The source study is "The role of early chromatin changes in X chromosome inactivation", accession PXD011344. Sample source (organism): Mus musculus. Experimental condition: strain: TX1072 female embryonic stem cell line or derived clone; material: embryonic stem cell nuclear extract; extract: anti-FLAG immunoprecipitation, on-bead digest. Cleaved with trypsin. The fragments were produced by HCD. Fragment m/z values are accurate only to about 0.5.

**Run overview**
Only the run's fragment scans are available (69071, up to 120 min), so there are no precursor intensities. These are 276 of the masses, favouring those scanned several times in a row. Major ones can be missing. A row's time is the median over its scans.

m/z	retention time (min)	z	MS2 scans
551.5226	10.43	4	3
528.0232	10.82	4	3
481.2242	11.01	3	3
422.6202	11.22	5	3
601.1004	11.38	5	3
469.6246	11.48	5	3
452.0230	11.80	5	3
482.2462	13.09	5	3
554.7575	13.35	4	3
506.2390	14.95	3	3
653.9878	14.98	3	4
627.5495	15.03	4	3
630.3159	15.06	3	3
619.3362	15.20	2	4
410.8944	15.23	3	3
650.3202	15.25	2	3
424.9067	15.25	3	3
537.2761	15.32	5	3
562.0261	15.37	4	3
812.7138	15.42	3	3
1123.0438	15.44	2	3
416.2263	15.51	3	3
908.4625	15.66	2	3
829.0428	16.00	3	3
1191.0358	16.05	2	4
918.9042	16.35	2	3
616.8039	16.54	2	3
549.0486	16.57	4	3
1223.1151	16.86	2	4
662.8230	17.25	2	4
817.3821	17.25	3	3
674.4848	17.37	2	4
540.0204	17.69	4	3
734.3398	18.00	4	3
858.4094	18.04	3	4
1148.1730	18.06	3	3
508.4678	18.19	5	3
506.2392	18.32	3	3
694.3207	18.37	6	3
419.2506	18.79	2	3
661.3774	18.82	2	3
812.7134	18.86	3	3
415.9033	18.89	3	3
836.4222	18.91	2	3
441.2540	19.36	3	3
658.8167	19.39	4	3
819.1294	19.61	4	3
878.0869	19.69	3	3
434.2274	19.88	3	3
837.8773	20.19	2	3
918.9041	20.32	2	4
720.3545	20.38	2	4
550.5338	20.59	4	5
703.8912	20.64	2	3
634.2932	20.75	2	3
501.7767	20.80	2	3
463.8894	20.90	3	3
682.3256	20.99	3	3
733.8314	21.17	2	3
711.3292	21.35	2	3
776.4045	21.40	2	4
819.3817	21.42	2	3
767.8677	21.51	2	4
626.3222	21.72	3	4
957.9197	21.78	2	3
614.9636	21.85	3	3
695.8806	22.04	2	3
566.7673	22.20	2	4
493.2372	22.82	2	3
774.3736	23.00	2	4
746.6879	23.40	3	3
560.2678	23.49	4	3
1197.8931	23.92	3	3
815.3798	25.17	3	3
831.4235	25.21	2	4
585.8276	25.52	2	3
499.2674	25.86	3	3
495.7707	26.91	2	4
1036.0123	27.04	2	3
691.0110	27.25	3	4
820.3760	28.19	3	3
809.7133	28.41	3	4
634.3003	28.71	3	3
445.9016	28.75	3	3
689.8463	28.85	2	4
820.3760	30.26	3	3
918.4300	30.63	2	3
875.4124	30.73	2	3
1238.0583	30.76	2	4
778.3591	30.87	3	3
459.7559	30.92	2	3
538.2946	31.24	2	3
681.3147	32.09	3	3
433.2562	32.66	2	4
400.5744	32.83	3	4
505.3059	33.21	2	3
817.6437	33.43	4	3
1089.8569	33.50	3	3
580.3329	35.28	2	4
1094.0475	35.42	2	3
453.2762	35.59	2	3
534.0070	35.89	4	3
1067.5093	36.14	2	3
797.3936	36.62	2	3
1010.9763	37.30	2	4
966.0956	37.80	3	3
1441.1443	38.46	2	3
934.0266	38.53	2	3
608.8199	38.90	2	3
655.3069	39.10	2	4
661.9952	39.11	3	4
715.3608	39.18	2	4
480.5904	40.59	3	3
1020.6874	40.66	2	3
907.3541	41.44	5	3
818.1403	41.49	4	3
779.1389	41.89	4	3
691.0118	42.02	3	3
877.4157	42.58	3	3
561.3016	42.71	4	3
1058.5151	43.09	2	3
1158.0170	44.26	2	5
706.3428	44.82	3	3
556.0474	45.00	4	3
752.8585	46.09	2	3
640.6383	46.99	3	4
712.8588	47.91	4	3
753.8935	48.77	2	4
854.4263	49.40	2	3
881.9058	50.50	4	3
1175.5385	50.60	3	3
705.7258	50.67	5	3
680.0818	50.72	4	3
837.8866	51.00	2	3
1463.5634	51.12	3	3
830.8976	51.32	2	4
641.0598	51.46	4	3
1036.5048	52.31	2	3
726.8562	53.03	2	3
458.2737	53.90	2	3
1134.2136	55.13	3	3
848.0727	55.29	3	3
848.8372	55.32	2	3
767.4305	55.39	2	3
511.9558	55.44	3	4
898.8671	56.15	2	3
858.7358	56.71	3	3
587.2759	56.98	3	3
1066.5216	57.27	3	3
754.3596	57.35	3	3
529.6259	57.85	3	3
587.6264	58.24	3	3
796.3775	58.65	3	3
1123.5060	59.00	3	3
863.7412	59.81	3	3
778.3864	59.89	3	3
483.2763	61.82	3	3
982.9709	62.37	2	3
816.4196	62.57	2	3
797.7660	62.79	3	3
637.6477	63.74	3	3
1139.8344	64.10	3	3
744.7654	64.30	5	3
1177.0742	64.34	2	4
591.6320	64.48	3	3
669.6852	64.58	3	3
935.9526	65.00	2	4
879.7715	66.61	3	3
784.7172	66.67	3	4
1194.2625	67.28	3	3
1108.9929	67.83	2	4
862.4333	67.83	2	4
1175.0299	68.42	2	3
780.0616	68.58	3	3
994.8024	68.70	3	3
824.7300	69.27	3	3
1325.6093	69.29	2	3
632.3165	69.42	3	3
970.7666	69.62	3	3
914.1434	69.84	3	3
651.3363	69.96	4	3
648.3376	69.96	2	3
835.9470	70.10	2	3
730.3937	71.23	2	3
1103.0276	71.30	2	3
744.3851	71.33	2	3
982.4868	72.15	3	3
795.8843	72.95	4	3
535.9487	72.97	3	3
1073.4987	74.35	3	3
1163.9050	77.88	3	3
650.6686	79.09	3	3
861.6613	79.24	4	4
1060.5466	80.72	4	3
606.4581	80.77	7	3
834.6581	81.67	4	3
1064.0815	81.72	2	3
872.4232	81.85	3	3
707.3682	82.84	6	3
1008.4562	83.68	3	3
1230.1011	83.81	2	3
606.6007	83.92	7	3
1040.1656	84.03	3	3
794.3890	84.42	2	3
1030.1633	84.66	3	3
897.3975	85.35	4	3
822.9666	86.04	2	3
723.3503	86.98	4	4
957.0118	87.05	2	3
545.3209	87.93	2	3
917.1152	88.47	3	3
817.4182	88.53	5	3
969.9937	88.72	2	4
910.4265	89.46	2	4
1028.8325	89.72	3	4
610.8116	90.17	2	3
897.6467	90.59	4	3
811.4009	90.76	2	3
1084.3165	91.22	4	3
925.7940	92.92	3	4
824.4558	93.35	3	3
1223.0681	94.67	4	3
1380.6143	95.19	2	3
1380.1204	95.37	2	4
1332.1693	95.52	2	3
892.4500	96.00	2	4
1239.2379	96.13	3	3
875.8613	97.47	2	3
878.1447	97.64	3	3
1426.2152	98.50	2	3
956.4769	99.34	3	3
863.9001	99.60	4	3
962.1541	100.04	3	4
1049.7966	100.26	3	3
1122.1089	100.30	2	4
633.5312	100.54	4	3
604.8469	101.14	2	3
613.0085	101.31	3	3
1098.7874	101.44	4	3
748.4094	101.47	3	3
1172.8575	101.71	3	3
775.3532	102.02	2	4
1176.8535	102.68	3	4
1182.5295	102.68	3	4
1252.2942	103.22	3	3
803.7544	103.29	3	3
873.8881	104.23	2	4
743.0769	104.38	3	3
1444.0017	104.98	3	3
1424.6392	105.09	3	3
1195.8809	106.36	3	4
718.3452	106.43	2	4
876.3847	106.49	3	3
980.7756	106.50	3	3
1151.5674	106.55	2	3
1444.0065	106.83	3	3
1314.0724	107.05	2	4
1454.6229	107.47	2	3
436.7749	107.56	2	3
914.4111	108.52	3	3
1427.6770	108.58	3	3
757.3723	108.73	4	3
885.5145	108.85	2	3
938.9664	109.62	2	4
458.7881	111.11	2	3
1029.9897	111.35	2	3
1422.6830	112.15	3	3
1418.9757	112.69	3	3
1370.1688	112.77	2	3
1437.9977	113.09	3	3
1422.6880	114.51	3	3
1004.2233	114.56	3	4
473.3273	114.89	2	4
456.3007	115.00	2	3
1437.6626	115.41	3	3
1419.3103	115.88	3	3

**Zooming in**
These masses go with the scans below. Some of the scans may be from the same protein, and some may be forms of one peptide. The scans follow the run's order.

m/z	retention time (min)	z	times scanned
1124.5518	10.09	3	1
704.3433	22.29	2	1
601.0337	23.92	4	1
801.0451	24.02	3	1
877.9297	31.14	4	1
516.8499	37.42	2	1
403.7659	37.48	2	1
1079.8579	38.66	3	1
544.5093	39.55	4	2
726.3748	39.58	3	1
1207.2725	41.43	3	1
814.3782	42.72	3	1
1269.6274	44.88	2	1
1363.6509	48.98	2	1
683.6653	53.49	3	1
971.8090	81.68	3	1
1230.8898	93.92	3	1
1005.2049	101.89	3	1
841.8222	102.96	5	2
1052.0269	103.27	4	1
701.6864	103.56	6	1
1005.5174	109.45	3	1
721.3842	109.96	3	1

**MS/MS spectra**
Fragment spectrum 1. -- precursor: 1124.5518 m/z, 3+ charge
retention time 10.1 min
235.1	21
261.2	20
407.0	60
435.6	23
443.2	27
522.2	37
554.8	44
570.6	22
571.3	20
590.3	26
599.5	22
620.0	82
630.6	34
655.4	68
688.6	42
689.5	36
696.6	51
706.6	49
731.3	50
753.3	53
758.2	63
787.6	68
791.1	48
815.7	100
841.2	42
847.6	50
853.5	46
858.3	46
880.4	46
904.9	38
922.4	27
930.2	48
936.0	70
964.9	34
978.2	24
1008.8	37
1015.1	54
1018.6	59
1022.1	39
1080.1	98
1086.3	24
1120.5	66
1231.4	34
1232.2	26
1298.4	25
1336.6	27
Candidate: unidentified

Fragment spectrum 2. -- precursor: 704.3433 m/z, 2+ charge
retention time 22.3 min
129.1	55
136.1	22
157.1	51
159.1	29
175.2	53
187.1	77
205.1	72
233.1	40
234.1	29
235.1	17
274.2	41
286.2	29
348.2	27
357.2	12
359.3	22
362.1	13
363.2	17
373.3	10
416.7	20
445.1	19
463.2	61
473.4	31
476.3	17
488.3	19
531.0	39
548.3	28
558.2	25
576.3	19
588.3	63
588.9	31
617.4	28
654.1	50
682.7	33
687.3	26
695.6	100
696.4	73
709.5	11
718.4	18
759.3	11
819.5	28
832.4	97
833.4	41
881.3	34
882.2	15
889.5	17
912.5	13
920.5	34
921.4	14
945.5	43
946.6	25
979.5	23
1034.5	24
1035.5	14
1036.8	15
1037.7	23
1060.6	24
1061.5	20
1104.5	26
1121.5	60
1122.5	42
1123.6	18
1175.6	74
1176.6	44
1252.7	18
Candidate: TMDDLKSEELAR
Est. probability: 0.99
Source protein: Protein Shroom2 (Shroom2, A2ALU4)
Explained peaks:
- y(1), 175.2
- y(3), 359.3
- y(4), 488.3
- y(5), 617.4
- y(7), 832.4
- y(7)++, 416.7
- y(8), 945.5
- y(8)++, 473.4
- y(9), 1060.6
- y(9)++, 531.0
- y(10), 1175.6
- y(10)++, 588.3
- y(11)++, 654.1
- b(2), 233.1
- b(3), 348.2
- b(4), 463.2
- b(5), 576.3
- b(8), 920.5
- y(1)-H2O, 157.1
- b(4)-H2O, 445.1
- b(5)-H2O, 558.2
- a(2), 205.1
- a(5), 548.3
- b(6)-NH3 or y(6)-NH3, 687.3
- prec-H2O++, 695.6
- y(7) isotope, 833.4
- b(8) isotope, 921.4
- y(8) isotope, 946.6
- y(9) isotope, 1061.5
- y(10) isotope, 1176.6

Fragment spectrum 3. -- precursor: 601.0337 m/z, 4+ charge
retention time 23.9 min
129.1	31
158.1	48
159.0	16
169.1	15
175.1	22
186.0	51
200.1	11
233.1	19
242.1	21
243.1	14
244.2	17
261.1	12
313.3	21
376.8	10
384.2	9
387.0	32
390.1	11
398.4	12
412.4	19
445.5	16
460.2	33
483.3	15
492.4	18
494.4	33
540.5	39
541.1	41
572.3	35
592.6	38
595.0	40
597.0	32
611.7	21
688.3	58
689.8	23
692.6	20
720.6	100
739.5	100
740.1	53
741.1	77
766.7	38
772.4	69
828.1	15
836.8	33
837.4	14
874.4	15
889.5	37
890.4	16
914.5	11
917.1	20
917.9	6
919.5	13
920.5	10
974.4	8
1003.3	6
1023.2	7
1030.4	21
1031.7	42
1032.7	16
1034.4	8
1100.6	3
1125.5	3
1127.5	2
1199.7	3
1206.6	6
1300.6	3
Candidate: NAGPGGDGGNRGGKGDDFPWWKR
Est. probability: 0.99
Source protein: Mitochondrial inner membrane m-AAA protease component AFG3L1 (Afg3l1, Q920A7)
Explained peaks:
- y(1), 175.1
- y(5), 772.4
- y(5)++, 387.0
- y(6), 919.5
- y(6)++, 460.2
- y(7), 1034.4
- y(9), 1206.6
- y(15)+++, 592.6
- y(16)++, 917.1
- y(16)+++, 611.7
- y(17)++, 974.4
- y(18)++, 1003.3
- y(19)++, 1031.7
- y(19)+++, 688.3
- y(20)+++, 720.6
- y(21)+++, 739.5
- b(2), 186.0
- b(2)-NH3, 169.1
- a(2), 158.1

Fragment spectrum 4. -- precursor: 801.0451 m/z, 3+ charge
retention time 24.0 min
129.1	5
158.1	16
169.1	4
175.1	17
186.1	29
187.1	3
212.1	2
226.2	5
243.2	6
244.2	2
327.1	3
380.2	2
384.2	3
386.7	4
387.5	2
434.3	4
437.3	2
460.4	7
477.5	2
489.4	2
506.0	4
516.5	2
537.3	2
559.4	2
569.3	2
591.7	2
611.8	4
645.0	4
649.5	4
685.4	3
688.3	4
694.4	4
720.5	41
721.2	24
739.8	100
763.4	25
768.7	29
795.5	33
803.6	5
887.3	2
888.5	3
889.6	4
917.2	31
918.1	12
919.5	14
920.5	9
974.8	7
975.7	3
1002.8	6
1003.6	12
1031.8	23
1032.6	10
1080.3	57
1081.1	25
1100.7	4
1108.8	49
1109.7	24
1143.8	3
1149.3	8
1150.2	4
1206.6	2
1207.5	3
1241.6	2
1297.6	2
Same neutral mass as scan 3, in a different charge state and at about the same time. The peaks in common include that scan's y(6), y(6)++, y(9), y(16)++, y(17)++, y(19)++, y(20)+++ and y(21)+++.
Candidate: NAGPGGDGGNRGGKGDDFPWWKR
Est. probability: 0.99
Source protein: Mitochondrial inner membrane m-AAA protease component AFG3L1 (Afg3l1, Q920A7)
Explained peaks:
- y(1), 175.1
- y(3), 489.4
- y(5)++, 386.7
- y(6), 919.5
- y(6)++, 460.4
- y(9), 1206.6
- y(15)++, 888.5
- y(16)++, 917.2
- y(17)++, 974.8
- y(19)++, 1031.8
- y(20)++, 1080.3
- y(20)+++, 720.5
- y(21)++, 1108.8
- y(21)+++, 739.8
- y(22)+++, 763.4
- b(2), 186.1
- b(3), 243.2
- b(7), 569.3
- b(2)-NH3, 169.1
- b(3)-NH3, 226.2
- a(2) or y(1)-NH3, 158.1
- y(6) isotope, 920.5

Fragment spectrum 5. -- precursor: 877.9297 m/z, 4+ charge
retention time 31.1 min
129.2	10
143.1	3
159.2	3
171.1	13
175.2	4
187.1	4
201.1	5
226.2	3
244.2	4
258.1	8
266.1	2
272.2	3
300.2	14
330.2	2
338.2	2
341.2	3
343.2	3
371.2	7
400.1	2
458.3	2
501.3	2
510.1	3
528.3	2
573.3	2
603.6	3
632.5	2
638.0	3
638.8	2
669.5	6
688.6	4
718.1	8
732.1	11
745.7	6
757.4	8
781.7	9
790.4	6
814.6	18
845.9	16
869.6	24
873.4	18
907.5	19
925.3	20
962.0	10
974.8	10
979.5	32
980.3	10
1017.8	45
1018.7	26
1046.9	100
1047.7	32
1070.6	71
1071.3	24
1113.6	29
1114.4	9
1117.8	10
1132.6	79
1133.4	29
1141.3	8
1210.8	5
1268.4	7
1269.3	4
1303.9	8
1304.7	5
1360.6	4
Candidate: LGEASDSELADADKASVASEVSTTSSTSKPPTGRR with an M+1 precursor
Est. probability: 0.75
Other contenders: none of these, 0.25
Source protein: Centrosomal protein of 170 kDa (Cep170, Q6A065), if the peptide is right
Explained peaks:
- y(1), 175.2
- y(13)++, 688.6
- y(14)++, 732.1
- y(15)++, 781.7
- y(18)++, 925.3
- y(19)++, 974.8
- y(24)++, 1210.8
- y(25)++, 1268.4
- y(26)++, 1303.9
- y(26)+++, 869.6
- y(27)+++, 907.5
- y(29)+++, 979.5
- y(31)+++, 1046.9
- y(33)+++, 1113.6
- y(34)+++, 1132.6
- b(2), 171.1
- b(3), 300.2
- b(4), 371.2
- b(5), 458.3
- b(6), 573.3
- a(2), 143.1
- a(3), 272.2
- a(4), 343.2
- y(25)+++ or y(16)++, 845.9
- y(30)+++ or y(20)++, 1017.8
- y(32)+++ or b(11)-H2O, 1070.6
- y(22)++ or b(23)++, 1117.8
- prec-H2O++++, 873.4

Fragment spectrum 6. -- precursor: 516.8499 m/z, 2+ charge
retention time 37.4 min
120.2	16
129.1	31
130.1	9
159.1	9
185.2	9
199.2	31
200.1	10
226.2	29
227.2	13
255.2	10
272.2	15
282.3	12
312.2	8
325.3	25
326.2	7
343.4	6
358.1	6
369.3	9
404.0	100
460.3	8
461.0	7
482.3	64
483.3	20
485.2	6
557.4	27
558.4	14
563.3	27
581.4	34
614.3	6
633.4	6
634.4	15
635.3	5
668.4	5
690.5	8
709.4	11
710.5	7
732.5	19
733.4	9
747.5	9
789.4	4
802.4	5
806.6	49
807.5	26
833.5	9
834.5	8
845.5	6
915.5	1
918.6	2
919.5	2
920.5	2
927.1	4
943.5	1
Candidate: LLPKVPLPR
Est. probability: 0.99
Source protein: Protein Shroom2 (Shroom2, A2ALU4)
Explained peaks:
- y(2), 272.2
- y(4), 482.3
- y(5), 581.4
- y(6), 709.4
- y(7), 806.6
- y(7)++, 404.0
- y(8)++, 460.3
- b(2), 227.2
- y(2)-NH3, 255.2
- y(7)-NH3, 789.4
- a(2), 199.2
- y(4) isotope, 483.3
- y(6) isotope, 710.5
- y(7) isotope, 807.5

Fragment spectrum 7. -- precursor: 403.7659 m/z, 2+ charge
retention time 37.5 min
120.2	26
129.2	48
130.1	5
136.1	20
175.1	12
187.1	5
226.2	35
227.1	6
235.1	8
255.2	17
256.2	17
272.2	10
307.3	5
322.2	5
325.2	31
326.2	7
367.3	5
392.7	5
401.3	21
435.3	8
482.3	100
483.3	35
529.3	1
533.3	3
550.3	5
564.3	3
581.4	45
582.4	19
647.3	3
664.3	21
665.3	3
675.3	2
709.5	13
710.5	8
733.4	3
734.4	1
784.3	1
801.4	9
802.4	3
Compared with scan 6, this peptide measures about 226.17 Da lighter. Shared peaks include scan 6's y(2), y(4), y(5) and y(6).
Candidate: PKVPLPR
Est. probability: 0.99
Source protein: Protein Shroom2 (Shroom2, A2ALU4)
Explained peaks:
- y(1), 175.1
- y(2), 272.2
- y(4), 482.3
- y(5), 581.4
- y(6), 709.5
- b(2), 226.2
- b(3), 325.2
- y(2)-NH3, 255.2
- y(3)-H2O, 367.3
- y(5)-NH3, 564.3
- b(3)-H2O, 307.3
- y(4) isotope, 483.3
- y(5) isotope, 582.4

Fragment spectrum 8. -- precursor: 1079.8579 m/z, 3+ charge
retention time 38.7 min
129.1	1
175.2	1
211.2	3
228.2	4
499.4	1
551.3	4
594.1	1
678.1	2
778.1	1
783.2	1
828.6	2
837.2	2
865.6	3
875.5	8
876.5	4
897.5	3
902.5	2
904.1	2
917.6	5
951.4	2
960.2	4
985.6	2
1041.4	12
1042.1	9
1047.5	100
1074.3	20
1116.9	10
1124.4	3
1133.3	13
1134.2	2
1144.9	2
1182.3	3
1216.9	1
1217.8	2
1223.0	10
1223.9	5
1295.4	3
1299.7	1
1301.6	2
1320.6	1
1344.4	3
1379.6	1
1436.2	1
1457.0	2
Candidate: ARPPEPRPPSTPAPPVRDSCSS[+79.9663]PPSLNYGK
Est. probability: 0.70
Other contenders: ARPPEPRPPSTPAPPVRDSCS[+79.9663]SPPSLNYGK, 0.10; ARPPEPRPPSTPAPPVRDS[+79.9663]CSSPPSLNYGK, 0.05
Same sequence; the site is what is uncertain.
Source protein: Protein Shroom2 (Shroom2, A2ALU4)
Explained peaks, assuming the first:
- y(8), 875.5
- y(25)++, 1344.4
- b(2), 228.2
- b(5), 551.3
- b(18)++, 960.2
- y(25)-H3PO4++, 1295.4
- b(2)-NH3, 211.2
- b(22)-H3PO4++, 1133.3
- prec-H3PO4+++, 1047.5
- prec-H2O+++, 1074.3
- y(8) isotope, 876.5

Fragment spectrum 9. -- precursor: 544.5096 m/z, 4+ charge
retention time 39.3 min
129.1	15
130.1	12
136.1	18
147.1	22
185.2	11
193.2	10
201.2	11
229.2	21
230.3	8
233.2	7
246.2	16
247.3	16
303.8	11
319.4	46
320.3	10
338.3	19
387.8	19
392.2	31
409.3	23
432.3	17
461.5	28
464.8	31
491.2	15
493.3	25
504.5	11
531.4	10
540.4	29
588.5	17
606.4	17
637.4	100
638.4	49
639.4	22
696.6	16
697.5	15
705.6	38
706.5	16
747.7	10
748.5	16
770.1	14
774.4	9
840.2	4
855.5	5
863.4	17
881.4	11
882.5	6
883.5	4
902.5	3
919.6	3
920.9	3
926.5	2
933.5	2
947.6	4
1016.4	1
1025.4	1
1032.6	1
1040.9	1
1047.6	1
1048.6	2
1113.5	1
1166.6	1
Candidate: RQAHLCVLAS[-18.0106]NCDEPM[+15.9949]YVK
Est. probability: 0.40
Other contenders: RQAH[+15.9949]LCVLAS[-18.0106]NCDEPMYVK, 0.15; RQAHLCVLASNCD[-18.0106]EPM[+15.9949]YVK, 0.15; RQAHLCVLASNCDE[-18.0106]PM[+15.9949]YVK, 0.10; none of these, 0.20
Same sequence; the site is what is uncertain.
Source protein: Small ribosomal subunit protein eS12 (Rps12, P63323)
Explained peaks, assuming the first:
- y(1), 147.1
- y(2), 246.2
- y(3), 409.3
- b(4), 493.3
- b(5), 606.4
- b(5)++, 303.8
- b(8)++, 461.5
- b(10)++, 531.4
- b(11)++, 588.5
- y(2)-NH3, 229.2
- b(3)-H2O, 338.3
- a(1) or y(1)-H2O, 129.1
- y(6)++ or y(3)-NH3, 392.2
- prec-H2O++++, 540.4
- imm(Y), 136.1

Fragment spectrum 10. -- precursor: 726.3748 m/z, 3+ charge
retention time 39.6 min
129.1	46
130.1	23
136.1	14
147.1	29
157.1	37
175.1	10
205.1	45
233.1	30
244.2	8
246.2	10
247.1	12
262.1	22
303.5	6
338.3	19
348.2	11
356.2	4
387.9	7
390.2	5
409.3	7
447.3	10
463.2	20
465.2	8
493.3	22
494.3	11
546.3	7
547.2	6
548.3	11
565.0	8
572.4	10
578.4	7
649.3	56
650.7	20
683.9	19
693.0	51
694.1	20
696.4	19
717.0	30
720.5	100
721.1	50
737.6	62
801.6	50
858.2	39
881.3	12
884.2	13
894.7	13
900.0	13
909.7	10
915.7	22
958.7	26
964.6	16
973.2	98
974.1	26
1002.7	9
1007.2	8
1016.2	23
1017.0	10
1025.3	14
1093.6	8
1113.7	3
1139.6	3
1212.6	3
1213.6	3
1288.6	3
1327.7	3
Against scan 2, this peptide measures about 769.43 Da heavier. The peaks in common include scan 2's b(2), b(3) and b(4). Moved by the same mass, divided by the ion's charge: scan 2's y(7)++ to 801.6 (y(14)++ here), y(8)++ to 858.2 (y(15)++ here), y(9)++ to 915.7 (y(16)++ here), y(10)++ to 973.2 (y(17)++ here).
Candidate: TMDDLKSEELAREIVGKDK
Est. probability: 0.99
Source protein: Protein Shroom2 (Shroom2, A2ALU4)
Explained peaks:
- y(1), 147.1
- y(2), 262.1
- y(3), 390.2
- y(4), 447.3
- y(5), 546.3
- y(10)++, 565.0
- y(13)++, 737.6
- y(14)++, 801.6
- y(15)++, 858.2
- y(16)++, 915.7
- y(17)++, 973.2
- y(17)+++, 649.3
- y(18)+++, 693.0
- b(2), 233.1
- b(3), 348.2
- b(4), 463.2
- b(16)++, 894.7
- b(17)++, 958.7
- b(18)++, 1016.2
- y(1)-H2O, 129.1
- y(2)-H2O, 244.2
- b(18)-H2O++, 1007.2
- a(2), 205.1
- a(5), 548.3
- prec-H2O+++, 720.5

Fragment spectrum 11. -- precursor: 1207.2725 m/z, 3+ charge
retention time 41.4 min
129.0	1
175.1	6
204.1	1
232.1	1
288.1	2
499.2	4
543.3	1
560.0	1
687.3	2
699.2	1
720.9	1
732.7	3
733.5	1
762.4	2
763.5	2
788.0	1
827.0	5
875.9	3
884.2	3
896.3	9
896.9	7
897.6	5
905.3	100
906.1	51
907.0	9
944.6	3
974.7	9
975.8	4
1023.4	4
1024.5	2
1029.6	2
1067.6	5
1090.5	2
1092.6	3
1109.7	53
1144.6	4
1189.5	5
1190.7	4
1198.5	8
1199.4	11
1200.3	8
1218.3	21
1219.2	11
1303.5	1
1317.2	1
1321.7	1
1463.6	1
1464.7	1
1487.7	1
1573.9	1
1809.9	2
Candidate: no peptide assigned

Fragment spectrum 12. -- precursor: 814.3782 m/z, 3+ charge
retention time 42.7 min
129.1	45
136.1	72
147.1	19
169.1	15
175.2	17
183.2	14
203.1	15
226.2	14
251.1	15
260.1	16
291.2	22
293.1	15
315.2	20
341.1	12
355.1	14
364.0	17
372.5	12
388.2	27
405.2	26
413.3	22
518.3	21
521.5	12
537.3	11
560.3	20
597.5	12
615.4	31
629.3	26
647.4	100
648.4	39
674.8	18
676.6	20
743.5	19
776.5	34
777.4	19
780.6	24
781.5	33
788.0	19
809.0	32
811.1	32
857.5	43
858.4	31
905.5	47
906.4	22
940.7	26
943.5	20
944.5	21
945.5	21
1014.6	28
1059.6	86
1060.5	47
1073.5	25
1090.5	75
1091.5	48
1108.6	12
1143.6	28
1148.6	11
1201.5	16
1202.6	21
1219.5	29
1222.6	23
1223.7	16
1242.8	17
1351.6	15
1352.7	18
Candidate: RQQFSPLSDYEGQEEELNGSK
Est. probability: 0.99
Source protein: Protein TASOR (Tasor, Q69ZR9)
Explained peaks:
- y(1), 147.1
- y(3), 291.2
- y(4), 405.2
- y(4)++, 203.1
- y(5), 518.3
- y(7), 776.5
- y(8), 905.5
- y(10), 1090.5
- y(11), 1219.5
- b(3), 413.3
- b(4), 560.3
- b(7), 857.5
- b(8), 944.5
- b(9), 1059.6
- b(10), 1222.6
- b(11), 1351.6
- b(11)++, 676.6
- y(4)-NH3, 388.2
- y(10)-NH3, 1073.5
- y(11)-NH3, 1202.6
- a(1) or y(1)-H2O, 129.1
- b(5)-H2O or y(6)-H2O, 629.3
- y(6) or b(5), 647.4
- imm(Y), 136.1
- y(7) isotope, 777.4
- y(8) isotope, 906.4
- b(9) isotope, 1060.5
- y(10) isotope, 1091.5
- b(10) isotope, 1223.7

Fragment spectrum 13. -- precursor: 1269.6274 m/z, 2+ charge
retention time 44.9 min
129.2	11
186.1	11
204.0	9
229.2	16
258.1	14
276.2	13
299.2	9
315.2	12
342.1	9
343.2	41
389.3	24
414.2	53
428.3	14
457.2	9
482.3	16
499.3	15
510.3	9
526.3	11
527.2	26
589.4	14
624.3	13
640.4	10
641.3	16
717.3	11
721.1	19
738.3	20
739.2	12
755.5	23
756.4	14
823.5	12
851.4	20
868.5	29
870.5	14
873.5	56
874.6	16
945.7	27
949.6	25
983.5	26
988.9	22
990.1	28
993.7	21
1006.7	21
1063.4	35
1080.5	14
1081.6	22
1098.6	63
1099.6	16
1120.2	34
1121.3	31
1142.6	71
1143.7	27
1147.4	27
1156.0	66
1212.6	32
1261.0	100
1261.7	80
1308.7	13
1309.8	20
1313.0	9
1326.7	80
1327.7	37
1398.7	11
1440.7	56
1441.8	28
Candidate: VENALNNLDDNPSPGDRQSLLEK
Est. probability: 0.99
Source protein: Protein Shroom2 (Shroom2, A2ALU4)
Explained peaks:
- y(2), 276.2
- y(3), 389.3
- y(5), 589.4
- y(7), 873.5
- y(10), 1142.6
- y(12), 1326.7
- y(13), 1440.7
- y(13)++, 721.1
- y(17)++, 949.6
- y(18)++, 1006.7
- y(19)++, 1063.4
- y(21)++, 1156.0
- b(2), 229.2
- b(3), 343.2
- b(4), 414.2
- b(5), 527.2
- b(6), 641.3
- b(7), 755.5
- b(8), 868.5
- b(9), 983.5
- b(11), 1212.6
- y(1)-H2O, 129.2
- y(2)-H2O, 258.1
- y(12)-H2O, 1308.7
- b(5)-NH3, 510.3
- b(6)-NH3, 624.3
- b(7)-NH3, 738.3
- b(8)-NH3, 851.4
- b(10)-H2O, 1080.5
- b(10)-NH3, 1081.6
- a(3), 315.2
- a(5), 499.3
- b(10) or y(20)++, 1098.6
- prec-H2O++, 1261.0
- b(7)-NH3 isotope, 739.2
- b(7) isotope, 756.4
- y(7) isotope, 874.6
- y(10) isotope, 1143.7
- y(12) isotope, 1327.7
- y(13) isotope, 1441.8

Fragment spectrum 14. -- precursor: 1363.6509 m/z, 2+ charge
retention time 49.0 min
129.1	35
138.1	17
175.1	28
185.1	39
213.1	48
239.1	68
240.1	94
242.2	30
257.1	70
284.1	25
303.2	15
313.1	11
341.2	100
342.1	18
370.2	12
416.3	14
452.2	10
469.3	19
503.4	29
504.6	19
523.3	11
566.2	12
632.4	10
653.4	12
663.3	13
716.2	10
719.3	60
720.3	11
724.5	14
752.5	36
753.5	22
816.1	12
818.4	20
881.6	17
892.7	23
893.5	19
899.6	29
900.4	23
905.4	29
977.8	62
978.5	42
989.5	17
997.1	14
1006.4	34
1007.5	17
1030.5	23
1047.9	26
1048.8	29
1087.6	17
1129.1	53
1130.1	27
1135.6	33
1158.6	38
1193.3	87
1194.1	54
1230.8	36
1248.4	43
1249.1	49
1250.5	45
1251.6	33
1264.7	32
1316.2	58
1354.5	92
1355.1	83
Candidate: not identified

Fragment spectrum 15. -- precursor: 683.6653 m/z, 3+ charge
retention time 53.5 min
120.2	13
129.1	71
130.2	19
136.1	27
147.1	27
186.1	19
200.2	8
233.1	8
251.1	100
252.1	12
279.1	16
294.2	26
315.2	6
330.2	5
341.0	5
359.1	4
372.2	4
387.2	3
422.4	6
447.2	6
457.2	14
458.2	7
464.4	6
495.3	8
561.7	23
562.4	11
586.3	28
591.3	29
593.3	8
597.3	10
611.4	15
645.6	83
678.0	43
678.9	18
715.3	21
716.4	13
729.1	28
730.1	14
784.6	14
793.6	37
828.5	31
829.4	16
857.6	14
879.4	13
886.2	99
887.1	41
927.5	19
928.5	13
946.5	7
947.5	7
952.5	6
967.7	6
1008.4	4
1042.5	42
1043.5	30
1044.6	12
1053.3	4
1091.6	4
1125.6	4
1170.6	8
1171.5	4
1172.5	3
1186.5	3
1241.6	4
Candidate: DYGKESQAKDVIEEYFK
Est. probability: 0.99
Source protein: Small ribosomal subunit protein eS12 (Rps12, P63323)
Explained peaks:
- y(1), 147.1
- y(2), 294.2
- y(3), 457.2
- y(4), 586.3
- y(5), 715.3
- y(6), 828.5
- y(7), 927.5
- y(8), 1042.5
- y(9), 1170.6
- y(10), 1241.6
- y(12)++, 729.1
- y(13)++, 793.6
- y(14)++, 857.6
- y(15)++, 886.2
- y(15)+++, 591.3
- y(16)++, 967.7
- y(16)+++, 645.6
- b(2), 279.1
- b(5), 593.3
- b(8), 879.4
- b(10)++, 561.7
- b(11)++, 611.4
- y(1)-H2O, 129.1
- y(13)-H2O++, 784.6
- b(4)-NH3, 447.2
- b(9)-H2O++, 495.3
- a(2), 251.1
- prec-H2O+++, 678.0
- imm(F), 120.2
- imm(Y), 136.1
- y(6) isotope, 829.4
- y(7) isotope, 928.5
- y(8) isotope, 1043.5
- y(9) isotope, 1171.5

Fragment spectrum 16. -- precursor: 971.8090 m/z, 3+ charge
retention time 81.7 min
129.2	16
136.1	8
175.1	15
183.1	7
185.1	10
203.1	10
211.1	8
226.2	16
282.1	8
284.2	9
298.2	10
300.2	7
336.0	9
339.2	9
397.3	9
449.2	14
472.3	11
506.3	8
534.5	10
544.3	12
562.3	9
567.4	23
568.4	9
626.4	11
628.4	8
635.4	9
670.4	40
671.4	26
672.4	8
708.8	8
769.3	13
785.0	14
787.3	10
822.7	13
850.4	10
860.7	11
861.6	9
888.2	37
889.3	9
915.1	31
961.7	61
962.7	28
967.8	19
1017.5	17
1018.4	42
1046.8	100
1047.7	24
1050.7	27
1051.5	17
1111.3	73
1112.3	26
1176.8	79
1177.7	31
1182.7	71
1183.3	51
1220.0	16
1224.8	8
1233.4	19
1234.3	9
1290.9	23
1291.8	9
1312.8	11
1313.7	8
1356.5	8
Candidate: TTMDLMEGIFPKDEYLLEEAQQRR
Est. probability: 0.99
Source protein: Protein Shroom2 (Shroom2, A2ALU4)
Explained peaks:
- y(1), 175.1
- y(6), 787.3
- y(14)++, 888.2
- y(15)++, 961.7
- y(16)++, 1018.4
- y(17)++, 1046.8
- y(18)++, 1111.3
- y(19)++, 1176.8
- y(19)+++, 785.0
- y(20)++, 1233.4
- y(20)+++, 822.7
- y(21)++, 1290.9
- y(22)++, 1356.5
- b(2), 203.1
- b(4), 449.2
- b(5), 562.3
- y(6)-H2O, 769.3
- y(8)-H2O++, 506.3
- b(2)-H2O, 185.1
- b(5)-H2O, 544.3
- imm(Y), 136.1

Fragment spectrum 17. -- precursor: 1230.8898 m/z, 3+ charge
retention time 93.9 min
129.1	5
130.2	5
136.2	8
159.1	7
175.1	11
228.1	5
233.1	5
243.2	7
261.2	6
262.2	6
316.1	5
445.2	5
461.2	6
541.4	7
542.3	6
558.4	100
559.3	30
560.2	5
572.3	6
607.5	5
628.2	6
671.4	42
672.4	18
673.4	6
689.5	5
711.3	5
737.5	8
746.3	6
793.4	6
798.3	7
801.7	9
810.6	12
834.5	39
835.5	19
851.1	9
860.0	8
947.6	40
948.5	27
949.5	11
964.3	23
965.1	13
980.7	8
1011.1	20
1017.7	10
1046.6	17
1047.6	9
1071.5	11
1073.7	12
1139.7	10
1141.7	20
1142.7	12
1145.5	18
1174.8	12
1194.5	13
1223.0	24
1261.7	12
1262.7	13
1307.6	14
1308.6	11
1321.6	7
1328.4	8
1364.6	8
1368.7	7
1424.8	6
Candidate: QGMSHGELSSEAYNQVWEECYSQVLYLPAQSR with an M+1 precursor
Est. probability: 0.50
Other contenders: QGMSHGELSSEAYNQ[+0.9840]VWEECYSQVLYLPAQSR, 0.20; Q[+0.9840]GMSHGELSSEAYNQVWEECYSQVLYLPAQSR, 0.05; QGMSHGELSSEAYN[+0.9840]QVWEECYSQVLYLPAQSR, 0.05; none of these, 0.20
Source protein: Cell division cycle 5-like protein (Cdc5l, Q6A068)
Explained peaks, assuming the first:
- y(1), 175.1
- y(2), 262.2
- y(4), 461.2
- y(5), 558.4
- y(6), 671.4
- y(7), 834.5
- y(8), 947.6
- y(9), 1046.6
- y(10), 1174.8
- y(11), 1261.7
- y(12), 1424.8
- b(11)++, 572.3
- b(13)++, 689.5
- b(14)++, 746.3
- b(15)++, 810.6
- b(16)++, 860.0
- b(18)++, 1017.7
- b(16)-H2O++, 851.1
- imm(Y), 136.2
- imm(W), 159.1
- y(5) isotope, 559.3
- y(6) isotope, 672.4
- y(7) isotope, 835.5
- y(8) isotope, 948.5
- y(9) isotope, 1047.6

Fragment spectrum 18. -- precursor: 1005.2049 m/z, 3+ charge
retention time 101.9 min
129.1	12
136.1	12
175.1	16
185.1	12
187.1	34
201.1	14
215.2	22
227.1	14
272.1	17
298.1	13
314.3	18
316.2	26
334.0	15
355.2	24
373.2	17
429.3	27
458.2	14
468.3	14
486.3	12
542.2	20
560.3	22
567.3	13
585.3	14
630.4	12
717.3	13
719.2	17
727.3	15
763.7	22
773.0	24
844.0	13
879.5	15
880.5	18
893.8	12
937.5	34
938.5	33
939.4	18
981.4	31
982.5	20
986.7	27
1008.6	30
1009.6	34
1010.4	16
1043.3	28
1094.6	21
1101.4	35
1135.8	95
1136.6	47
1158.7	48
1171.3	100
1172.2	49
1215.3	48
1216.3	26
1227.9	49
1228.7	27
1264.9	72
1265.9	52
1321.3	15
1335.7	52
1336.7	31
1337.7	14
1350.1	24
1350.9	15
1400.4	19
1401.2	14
Candidate: TLTGIVIDSGDGVTHVIPVAEGYVIGSCIK
Est. probability: 0.90
Source protein: Actin-related protein 3B (Actr3b, Q641P0)
Explained peaks:
- y(7), 719.2
- y(13), 1335.7
- y(17)++, 893.8
- y(22)++, 1101.4
- y(23)++, 1158.7
- y(23)+++, 773.0
- y(24)++, 1215.3
- y(25)++, 1264.9
- y(26)++, 1321.3
- y(27)++, 1350.1
- y(28)++, 1400.4
- b(2), 215.2
- b(3), 316.2
- b(4), 373.2
- b(5), 486.3
- b(6), 585.3
- y(1)-H2O, 129.1
- b(3)-H2O, 298.1
- b(4)-H2O, 355.2
- b(5)-H2O, 468.3
- b(6)-H2O, 567.3
- b(18)-H2O++, 879.5
- a(2), 187.1
- a(5), 458.2
- imm(Y), 136.1
- y(13) isotope, 1336.7

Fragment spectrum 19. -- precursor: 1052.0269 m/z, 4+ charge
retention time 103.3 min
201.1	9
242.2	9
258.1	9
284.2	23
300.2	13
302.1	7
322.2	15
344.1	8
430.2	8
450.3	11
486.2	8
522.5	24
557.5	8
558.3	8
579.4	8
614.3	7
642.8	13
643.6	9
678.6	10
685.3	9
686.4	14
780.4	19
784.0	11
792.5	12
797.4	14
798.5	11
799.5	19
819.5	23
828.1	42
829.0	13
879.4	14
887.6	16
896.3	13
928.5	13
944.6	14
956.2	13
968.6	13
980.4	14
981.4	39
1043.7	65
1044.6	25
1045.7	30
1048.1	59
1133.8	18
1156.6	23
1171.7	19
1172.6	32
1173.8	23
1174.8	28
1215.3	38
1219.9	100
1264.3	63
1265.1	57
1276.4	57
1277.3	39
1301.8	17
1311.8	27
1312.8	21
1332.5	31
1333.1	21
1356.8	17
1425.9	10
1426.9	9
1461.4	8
Candidate: EARESLLEDIQANNALGDEVEAIVKDVCKPNEFDKFR
Est. probability: 0.90
Source protein: Protein Shroom2 (Shroom2, A2ALU4)
Explained peaks:
- y(2), 322.2
- y(3), 450.3
- y(19)++, 1133.8
- y(21)++, 1219.9
- y(22)++, 1276.4
- y(23)++, 1311.8
- y(25)++, 1425.9
- y(26)++, 1461.4
- b(2), 201.1
- b(4), 486.2
- b(6), 686.4
- b(6)++, 344.1
- b(7), 799.5
- b(8), 928.5
- b(9), 1043.7
- b(9)++, 522.5
- b(10), 1156.6
- b(12)++, 678.6
- b(14)++, 792.5
- b(15)++, 828.1
- b(9) isotope, 1044.6

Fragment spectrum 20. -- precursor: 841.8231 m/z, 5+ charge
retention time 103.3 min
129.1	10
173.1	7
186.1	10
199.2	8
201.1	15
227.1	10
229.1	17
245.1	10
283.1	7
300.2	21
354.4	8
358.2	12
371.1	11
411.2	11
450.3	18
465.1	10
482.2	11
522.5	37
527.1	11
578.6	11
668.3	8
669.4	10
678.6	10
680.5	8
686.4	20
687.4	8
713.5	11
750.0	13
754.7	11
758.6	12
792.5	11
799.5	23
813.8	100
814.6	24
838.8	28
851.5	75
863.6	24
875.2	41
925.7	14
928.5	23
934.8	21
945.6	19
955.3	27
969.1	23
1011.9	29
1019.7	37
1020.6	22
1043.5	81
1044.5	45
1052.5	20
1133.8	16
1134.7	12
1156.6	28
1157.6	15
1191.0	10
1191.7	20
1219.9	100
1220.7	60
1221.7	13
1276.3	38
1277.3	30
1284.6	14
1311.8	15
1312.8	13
Same neutral mass as scan 19, at another charge and at about the same time. Recurring here: scan 19's b(10), b(12)++, b(14)++, y(3), y(19)++, y(21)++, y(22)++ and y(23)++.
Candidate: EARESLLEDIQANNALGDEVEAIVKDVCKPNEFDKFR
Est. probability: 0.99
Source protein: Protein Shroom2 (Shroom2, A2ALU4)
Explained peaks:
- y(3), 450.3
- y(4)++, 283.1
- y(8), 1052.5
- y(16)++, 955.3
- y(17)++, 1019.7
- y(19)++, 1133.8
- y(21)++, 1219.9
- y(22)++, 1276.3
- y(22)+++, 851.5
- y(23)++, 1311.8
- y(23)+++, 875.2
- b(2), 201.1
- b(6), 686.4
- b(7), 799.5
- b(8), 928.5
- b(9), 1043.5
- b(9)++, 522.5
- b(10), 1156.6
- b(11), 1284.6
- b(12)++, 678.6
- b(14)++, 792.5
- b(6)-H2O, 668.3
- a(2), 173.1
- b(6)-NH3 or b(12)-H2O++, 669.4
- y(21)+++ or y(13)++, 813.8
- b(6) isotope, 687.4
- b(9) isotope, 1044.5
- b(10) isotope, 1157.6

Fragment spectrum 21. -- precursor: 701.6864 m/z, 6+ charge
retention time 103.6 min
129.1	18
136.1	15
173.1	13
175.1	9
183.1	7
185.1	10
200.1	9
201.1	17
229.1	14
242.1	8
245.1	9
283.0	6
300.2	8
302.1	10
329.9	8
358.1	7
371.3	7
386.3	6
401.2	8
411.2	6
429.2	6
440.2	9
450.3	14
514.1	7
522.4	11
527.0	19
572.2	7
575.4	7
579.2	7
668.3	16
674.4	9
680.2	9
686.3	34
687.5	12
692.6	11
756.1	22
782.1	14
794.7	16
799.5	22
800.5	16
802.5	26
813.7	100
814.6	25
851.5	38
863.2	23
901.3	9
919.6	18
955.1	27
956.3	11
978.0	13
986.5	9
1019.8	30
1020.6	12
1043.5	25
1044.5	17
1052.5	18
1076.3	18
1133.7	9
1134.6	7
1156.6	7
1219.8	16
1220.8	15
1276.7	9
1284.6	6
The same neutral mass as scan 19, at another charge and at about the same time. Shared peaks include that scan's b(6), b(7), b(9), b(9)++, b(10), y(3), y(19)++ and y(21)++.
Candidate: EARESLLEDIQANNALGDEVEAIVKDVCKPNEFDKFR
Est. probability: 0.99
Source protein: Protein Shroom2 (Shroom2, A2ALU4)
Explained peaks:
- y(1), 175.1
- y(3), 450.3
- y(4)++, 283.0
- y(8), 1052.5
- y(8)++, 527.0
- y(14)++, 863.2
- y(15)++, 919.6
- y(16)++, 955.1
- y(17)++, 1019.8
- y(19)++, 1133.7
- y(19)+++, 756.1
- y(20)+++, 794.7
- y(21)++, 1219.8
- y(22)+++, 851.5
- b(2), 201.1
- b(6), 686.3
- b(7), 799.5
- b(9), 1043.5
- b(9)++, 522.4
- b(10), 1156.6
- b(11), 1284.6
- b(2)-H2O, 183.1
- b(6)-H2O, 668.3
- a(2), 173.1
- y(21)+++ or y(13)++, 813.7
- b(6) isotope, 687.5
- b(9) isotope, 1044.5

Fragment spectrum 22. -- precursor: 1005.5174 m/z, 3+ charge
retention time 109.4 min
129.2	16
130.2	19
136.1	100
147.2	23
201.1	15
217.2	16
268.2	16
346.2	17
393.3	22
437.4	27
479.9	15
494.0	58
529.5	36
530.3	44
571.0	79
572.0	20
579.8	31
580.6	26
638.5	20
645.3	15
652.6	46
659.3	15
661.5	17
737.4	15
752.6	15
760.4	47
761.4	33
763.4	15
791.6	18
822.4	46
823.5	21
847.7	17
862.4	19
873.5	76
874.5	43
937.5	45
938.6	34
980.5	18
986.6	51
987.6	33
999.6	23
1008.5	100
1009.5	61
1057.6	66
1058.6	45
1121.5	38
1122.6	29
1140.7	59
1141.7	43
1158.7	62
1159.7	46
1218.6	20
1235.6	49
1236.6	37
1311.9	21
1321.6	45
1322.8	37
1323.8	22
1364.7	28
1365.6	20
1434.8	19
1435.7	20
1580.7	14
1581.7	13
Candidate: ERIVFDILATYLSEENLADYEHFVK
Est. probability: 0.90
Source protein: Protein Shroom2 (Shroom2, A2ALU4)
Explained peaks:
- y(1), 147.2
- y(3), 393.3
- y(4), 530.3
- y(5), 659.3
- y(6), 822.4
- y(7), 937.5
- y(8), 1008.5
- y(9), 1121.5
- y(10), 1235.6
- y(11), 1364.7
- y(13), 1580.7
- y(14)++, 847.7
- b(5), 645.3
- b(6), 760.4
- b(7), 873.5
- b(7)++, 437.4
- b(8), 986.6
- b(8)++, 494.0
- b(9), 1057.6
- b(9)++, 529.5
- b(10), 1158.7
- b(10)++, 579.8
- b(11), 1321.6
- b(11)++, 661.5
- b(22)++, 1311.9
- y(1)-H2O, 129.2
- y(1)-NH3, 130.2
- y(10)-NH3, 1218.6
- b(2)-H2O, 268.2
- b(10)-H2O, 1140.7
- b(13)-H2O++ or y(19)+++, 752.6
- b(12) or b(24)++, 1434.8
- prec-H2O+++, 999.6
- imm(Y), 136.1
- y(6) isotope, 823.5
- b(7) isotope, 874.5
- y(7) isotope, 938.6
- b(8) isotope, 987.6
- y(8) isotope, 1009.5
- b(9) isotope, 1058.6
- y(9) isotope, 1122.6
- b(10)-H2O isotope, 1141.7
- b(10) isotope, 1159.7
- y(10) isotope, 1236.6
- b(11) isotope, 1322.8
- y(11) isotope, 1365.6
- y(13) isotope, 1581.7

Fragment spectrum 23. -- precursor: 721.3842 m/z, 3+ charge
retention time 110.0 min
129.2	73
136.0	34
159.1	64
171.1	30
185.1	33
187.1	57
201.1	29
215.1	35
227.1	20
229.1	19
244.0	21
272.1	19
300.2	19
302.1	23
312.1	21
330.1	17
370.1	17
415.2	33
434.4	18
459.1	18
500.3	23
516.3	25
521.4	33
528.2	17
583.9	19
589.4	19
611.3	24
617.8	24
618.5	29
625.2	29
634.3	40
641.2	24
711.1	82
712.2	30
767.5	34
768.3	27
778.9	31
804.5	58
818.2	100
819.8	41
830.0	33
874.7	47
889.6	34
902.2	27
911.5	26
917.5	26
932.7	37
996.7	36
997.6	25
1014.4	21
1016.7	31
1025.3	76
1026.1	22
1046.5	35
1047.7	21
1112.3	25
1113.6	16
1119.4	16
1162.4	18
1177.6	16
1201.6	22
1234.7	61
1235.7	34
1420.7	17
Candidate: LGEDITLWGMELGLLSMRK
Est. probability: 0.99
Source protein: Inactive peptidyl-prolyl cis-trans isomerase FKBP6 (Fkbp6, Q91XW8)
Explained peaks:
- y(3), 434.4
- y(4), 521.4
- y(5), 634.3
- y(7), 804.5
- y(8), 917.5
- y(9), 1046.5
- y(10), 1177.6
- y(10)++, 589.4
- y(11), 1234.7
- y(11)++, 617.8
- y(12), 1420.7
- y(12)++, 711.1
- y(13)++, 767.5
- y(14)++, 818.2
- y(15)++, 874.7
- y(17)++, 996.7
- y(18)++, 1025.3
- b(2), 171.1
- b(3), 300.2
- b(4), 415.2
- b(5), 528.2
- y(1)-H2O, 129.2
- b(6)-H2O, 611.3
- a(3), 272.1
- imm(W), 159.1
- y(9) isotope, 1047.7
- y(11) isotope, 1235.7

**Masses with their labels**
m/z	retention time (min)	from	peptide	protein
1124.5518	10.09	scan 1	unlabelled	-
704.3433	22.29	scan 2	TMDDLKSEELAR	Shroom2
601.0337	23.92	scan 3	NAGPGGDGGNRGGKGDDFPWWKR	Afg3l1
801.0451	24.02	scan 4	NAGPGGDGGNRGGKGDDFPWWKR	Afg3l1
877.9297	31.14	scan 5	LGEASDSELADADKASVASEVSTTSSTSKPPTGRR with an M+1 precursor (uncertain)	Cep170, if the peptide is right
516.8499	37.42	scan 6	LLPKVPLPR	Shroom2
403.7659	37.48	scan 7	PKVPLPR	Shroom2
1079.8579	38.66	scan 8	ARPPEPRPPSTPAPPVRDSCSS[+79.9663]PPSLNYGK (site uncertain)	Shroom2
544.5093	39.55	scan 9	RQAHLCVLAS[-18.0106]NCDEPM[+15.9949]YVK (site uncertain)	Rps12
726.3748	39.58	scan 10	TMDDLKSEELAREIVGKDK	Shroom2
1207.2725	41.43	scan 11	unlabelled	-
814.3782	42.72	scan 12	RQQFSPLSDYEGQEEELNGSK	Tasor
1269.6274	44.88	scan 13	VENALNNLDDNPSPGDRQSLLEK	Shroom2
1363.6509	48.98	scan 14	unlabelled	-
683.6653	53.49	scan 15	DYGKESQAKDVIEEYFK	Rps12
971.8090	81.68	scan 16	TTMDLMEGIFPKDEYLLEEAQQRR	Shroom2
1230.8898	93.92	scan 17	QGMSHGELSSEAYNQVWEECYSQVLYLPAQSR with an M+1 precursor (modification uncertain)	Cdc5l
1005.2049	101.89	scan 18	TLTGIVIDSGDGVTHVIPVAEGYVIGSCIK	Actr3b
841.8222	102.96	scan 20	EARESLLEDIQANNALGDEVEAIVKDVCKPNEFDKFR	Shroom2
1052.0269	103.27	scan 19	EARESLLEDIQANNALGDEVEAIVKDVCKPNEFDKFR	Shroom2
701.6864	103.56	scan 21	EARESLLEDIQANNALGDEVEAIVKDVCKPNEFDKFR	Shroom2
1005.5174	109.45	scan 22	ERIVFDILATYLSEENLADYEHFVK	Shroom2
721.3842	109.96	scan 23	LGEDITLWGMELGLLSMRK	Fkbp6

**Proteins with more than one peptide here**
- Scans 2, 6, 7, 8, 10, 13, 16, 19, 20, 21 and 22: 9 peptides of Protein Shroom2 (Shroom2, A2ALU4). These scans cover residues 1144-1173, 1178-1196, 1210-1233, 1235-1243, 1318-1354, 1377-1399 and 1421-1445 of its 1481 residues.
- Scans 9 and 15: 2 peptides of Small ribosomal subunit protein eS12 (Rps12, P63323). These scans cover residues 45-63 and 113-129 of its 132 residues.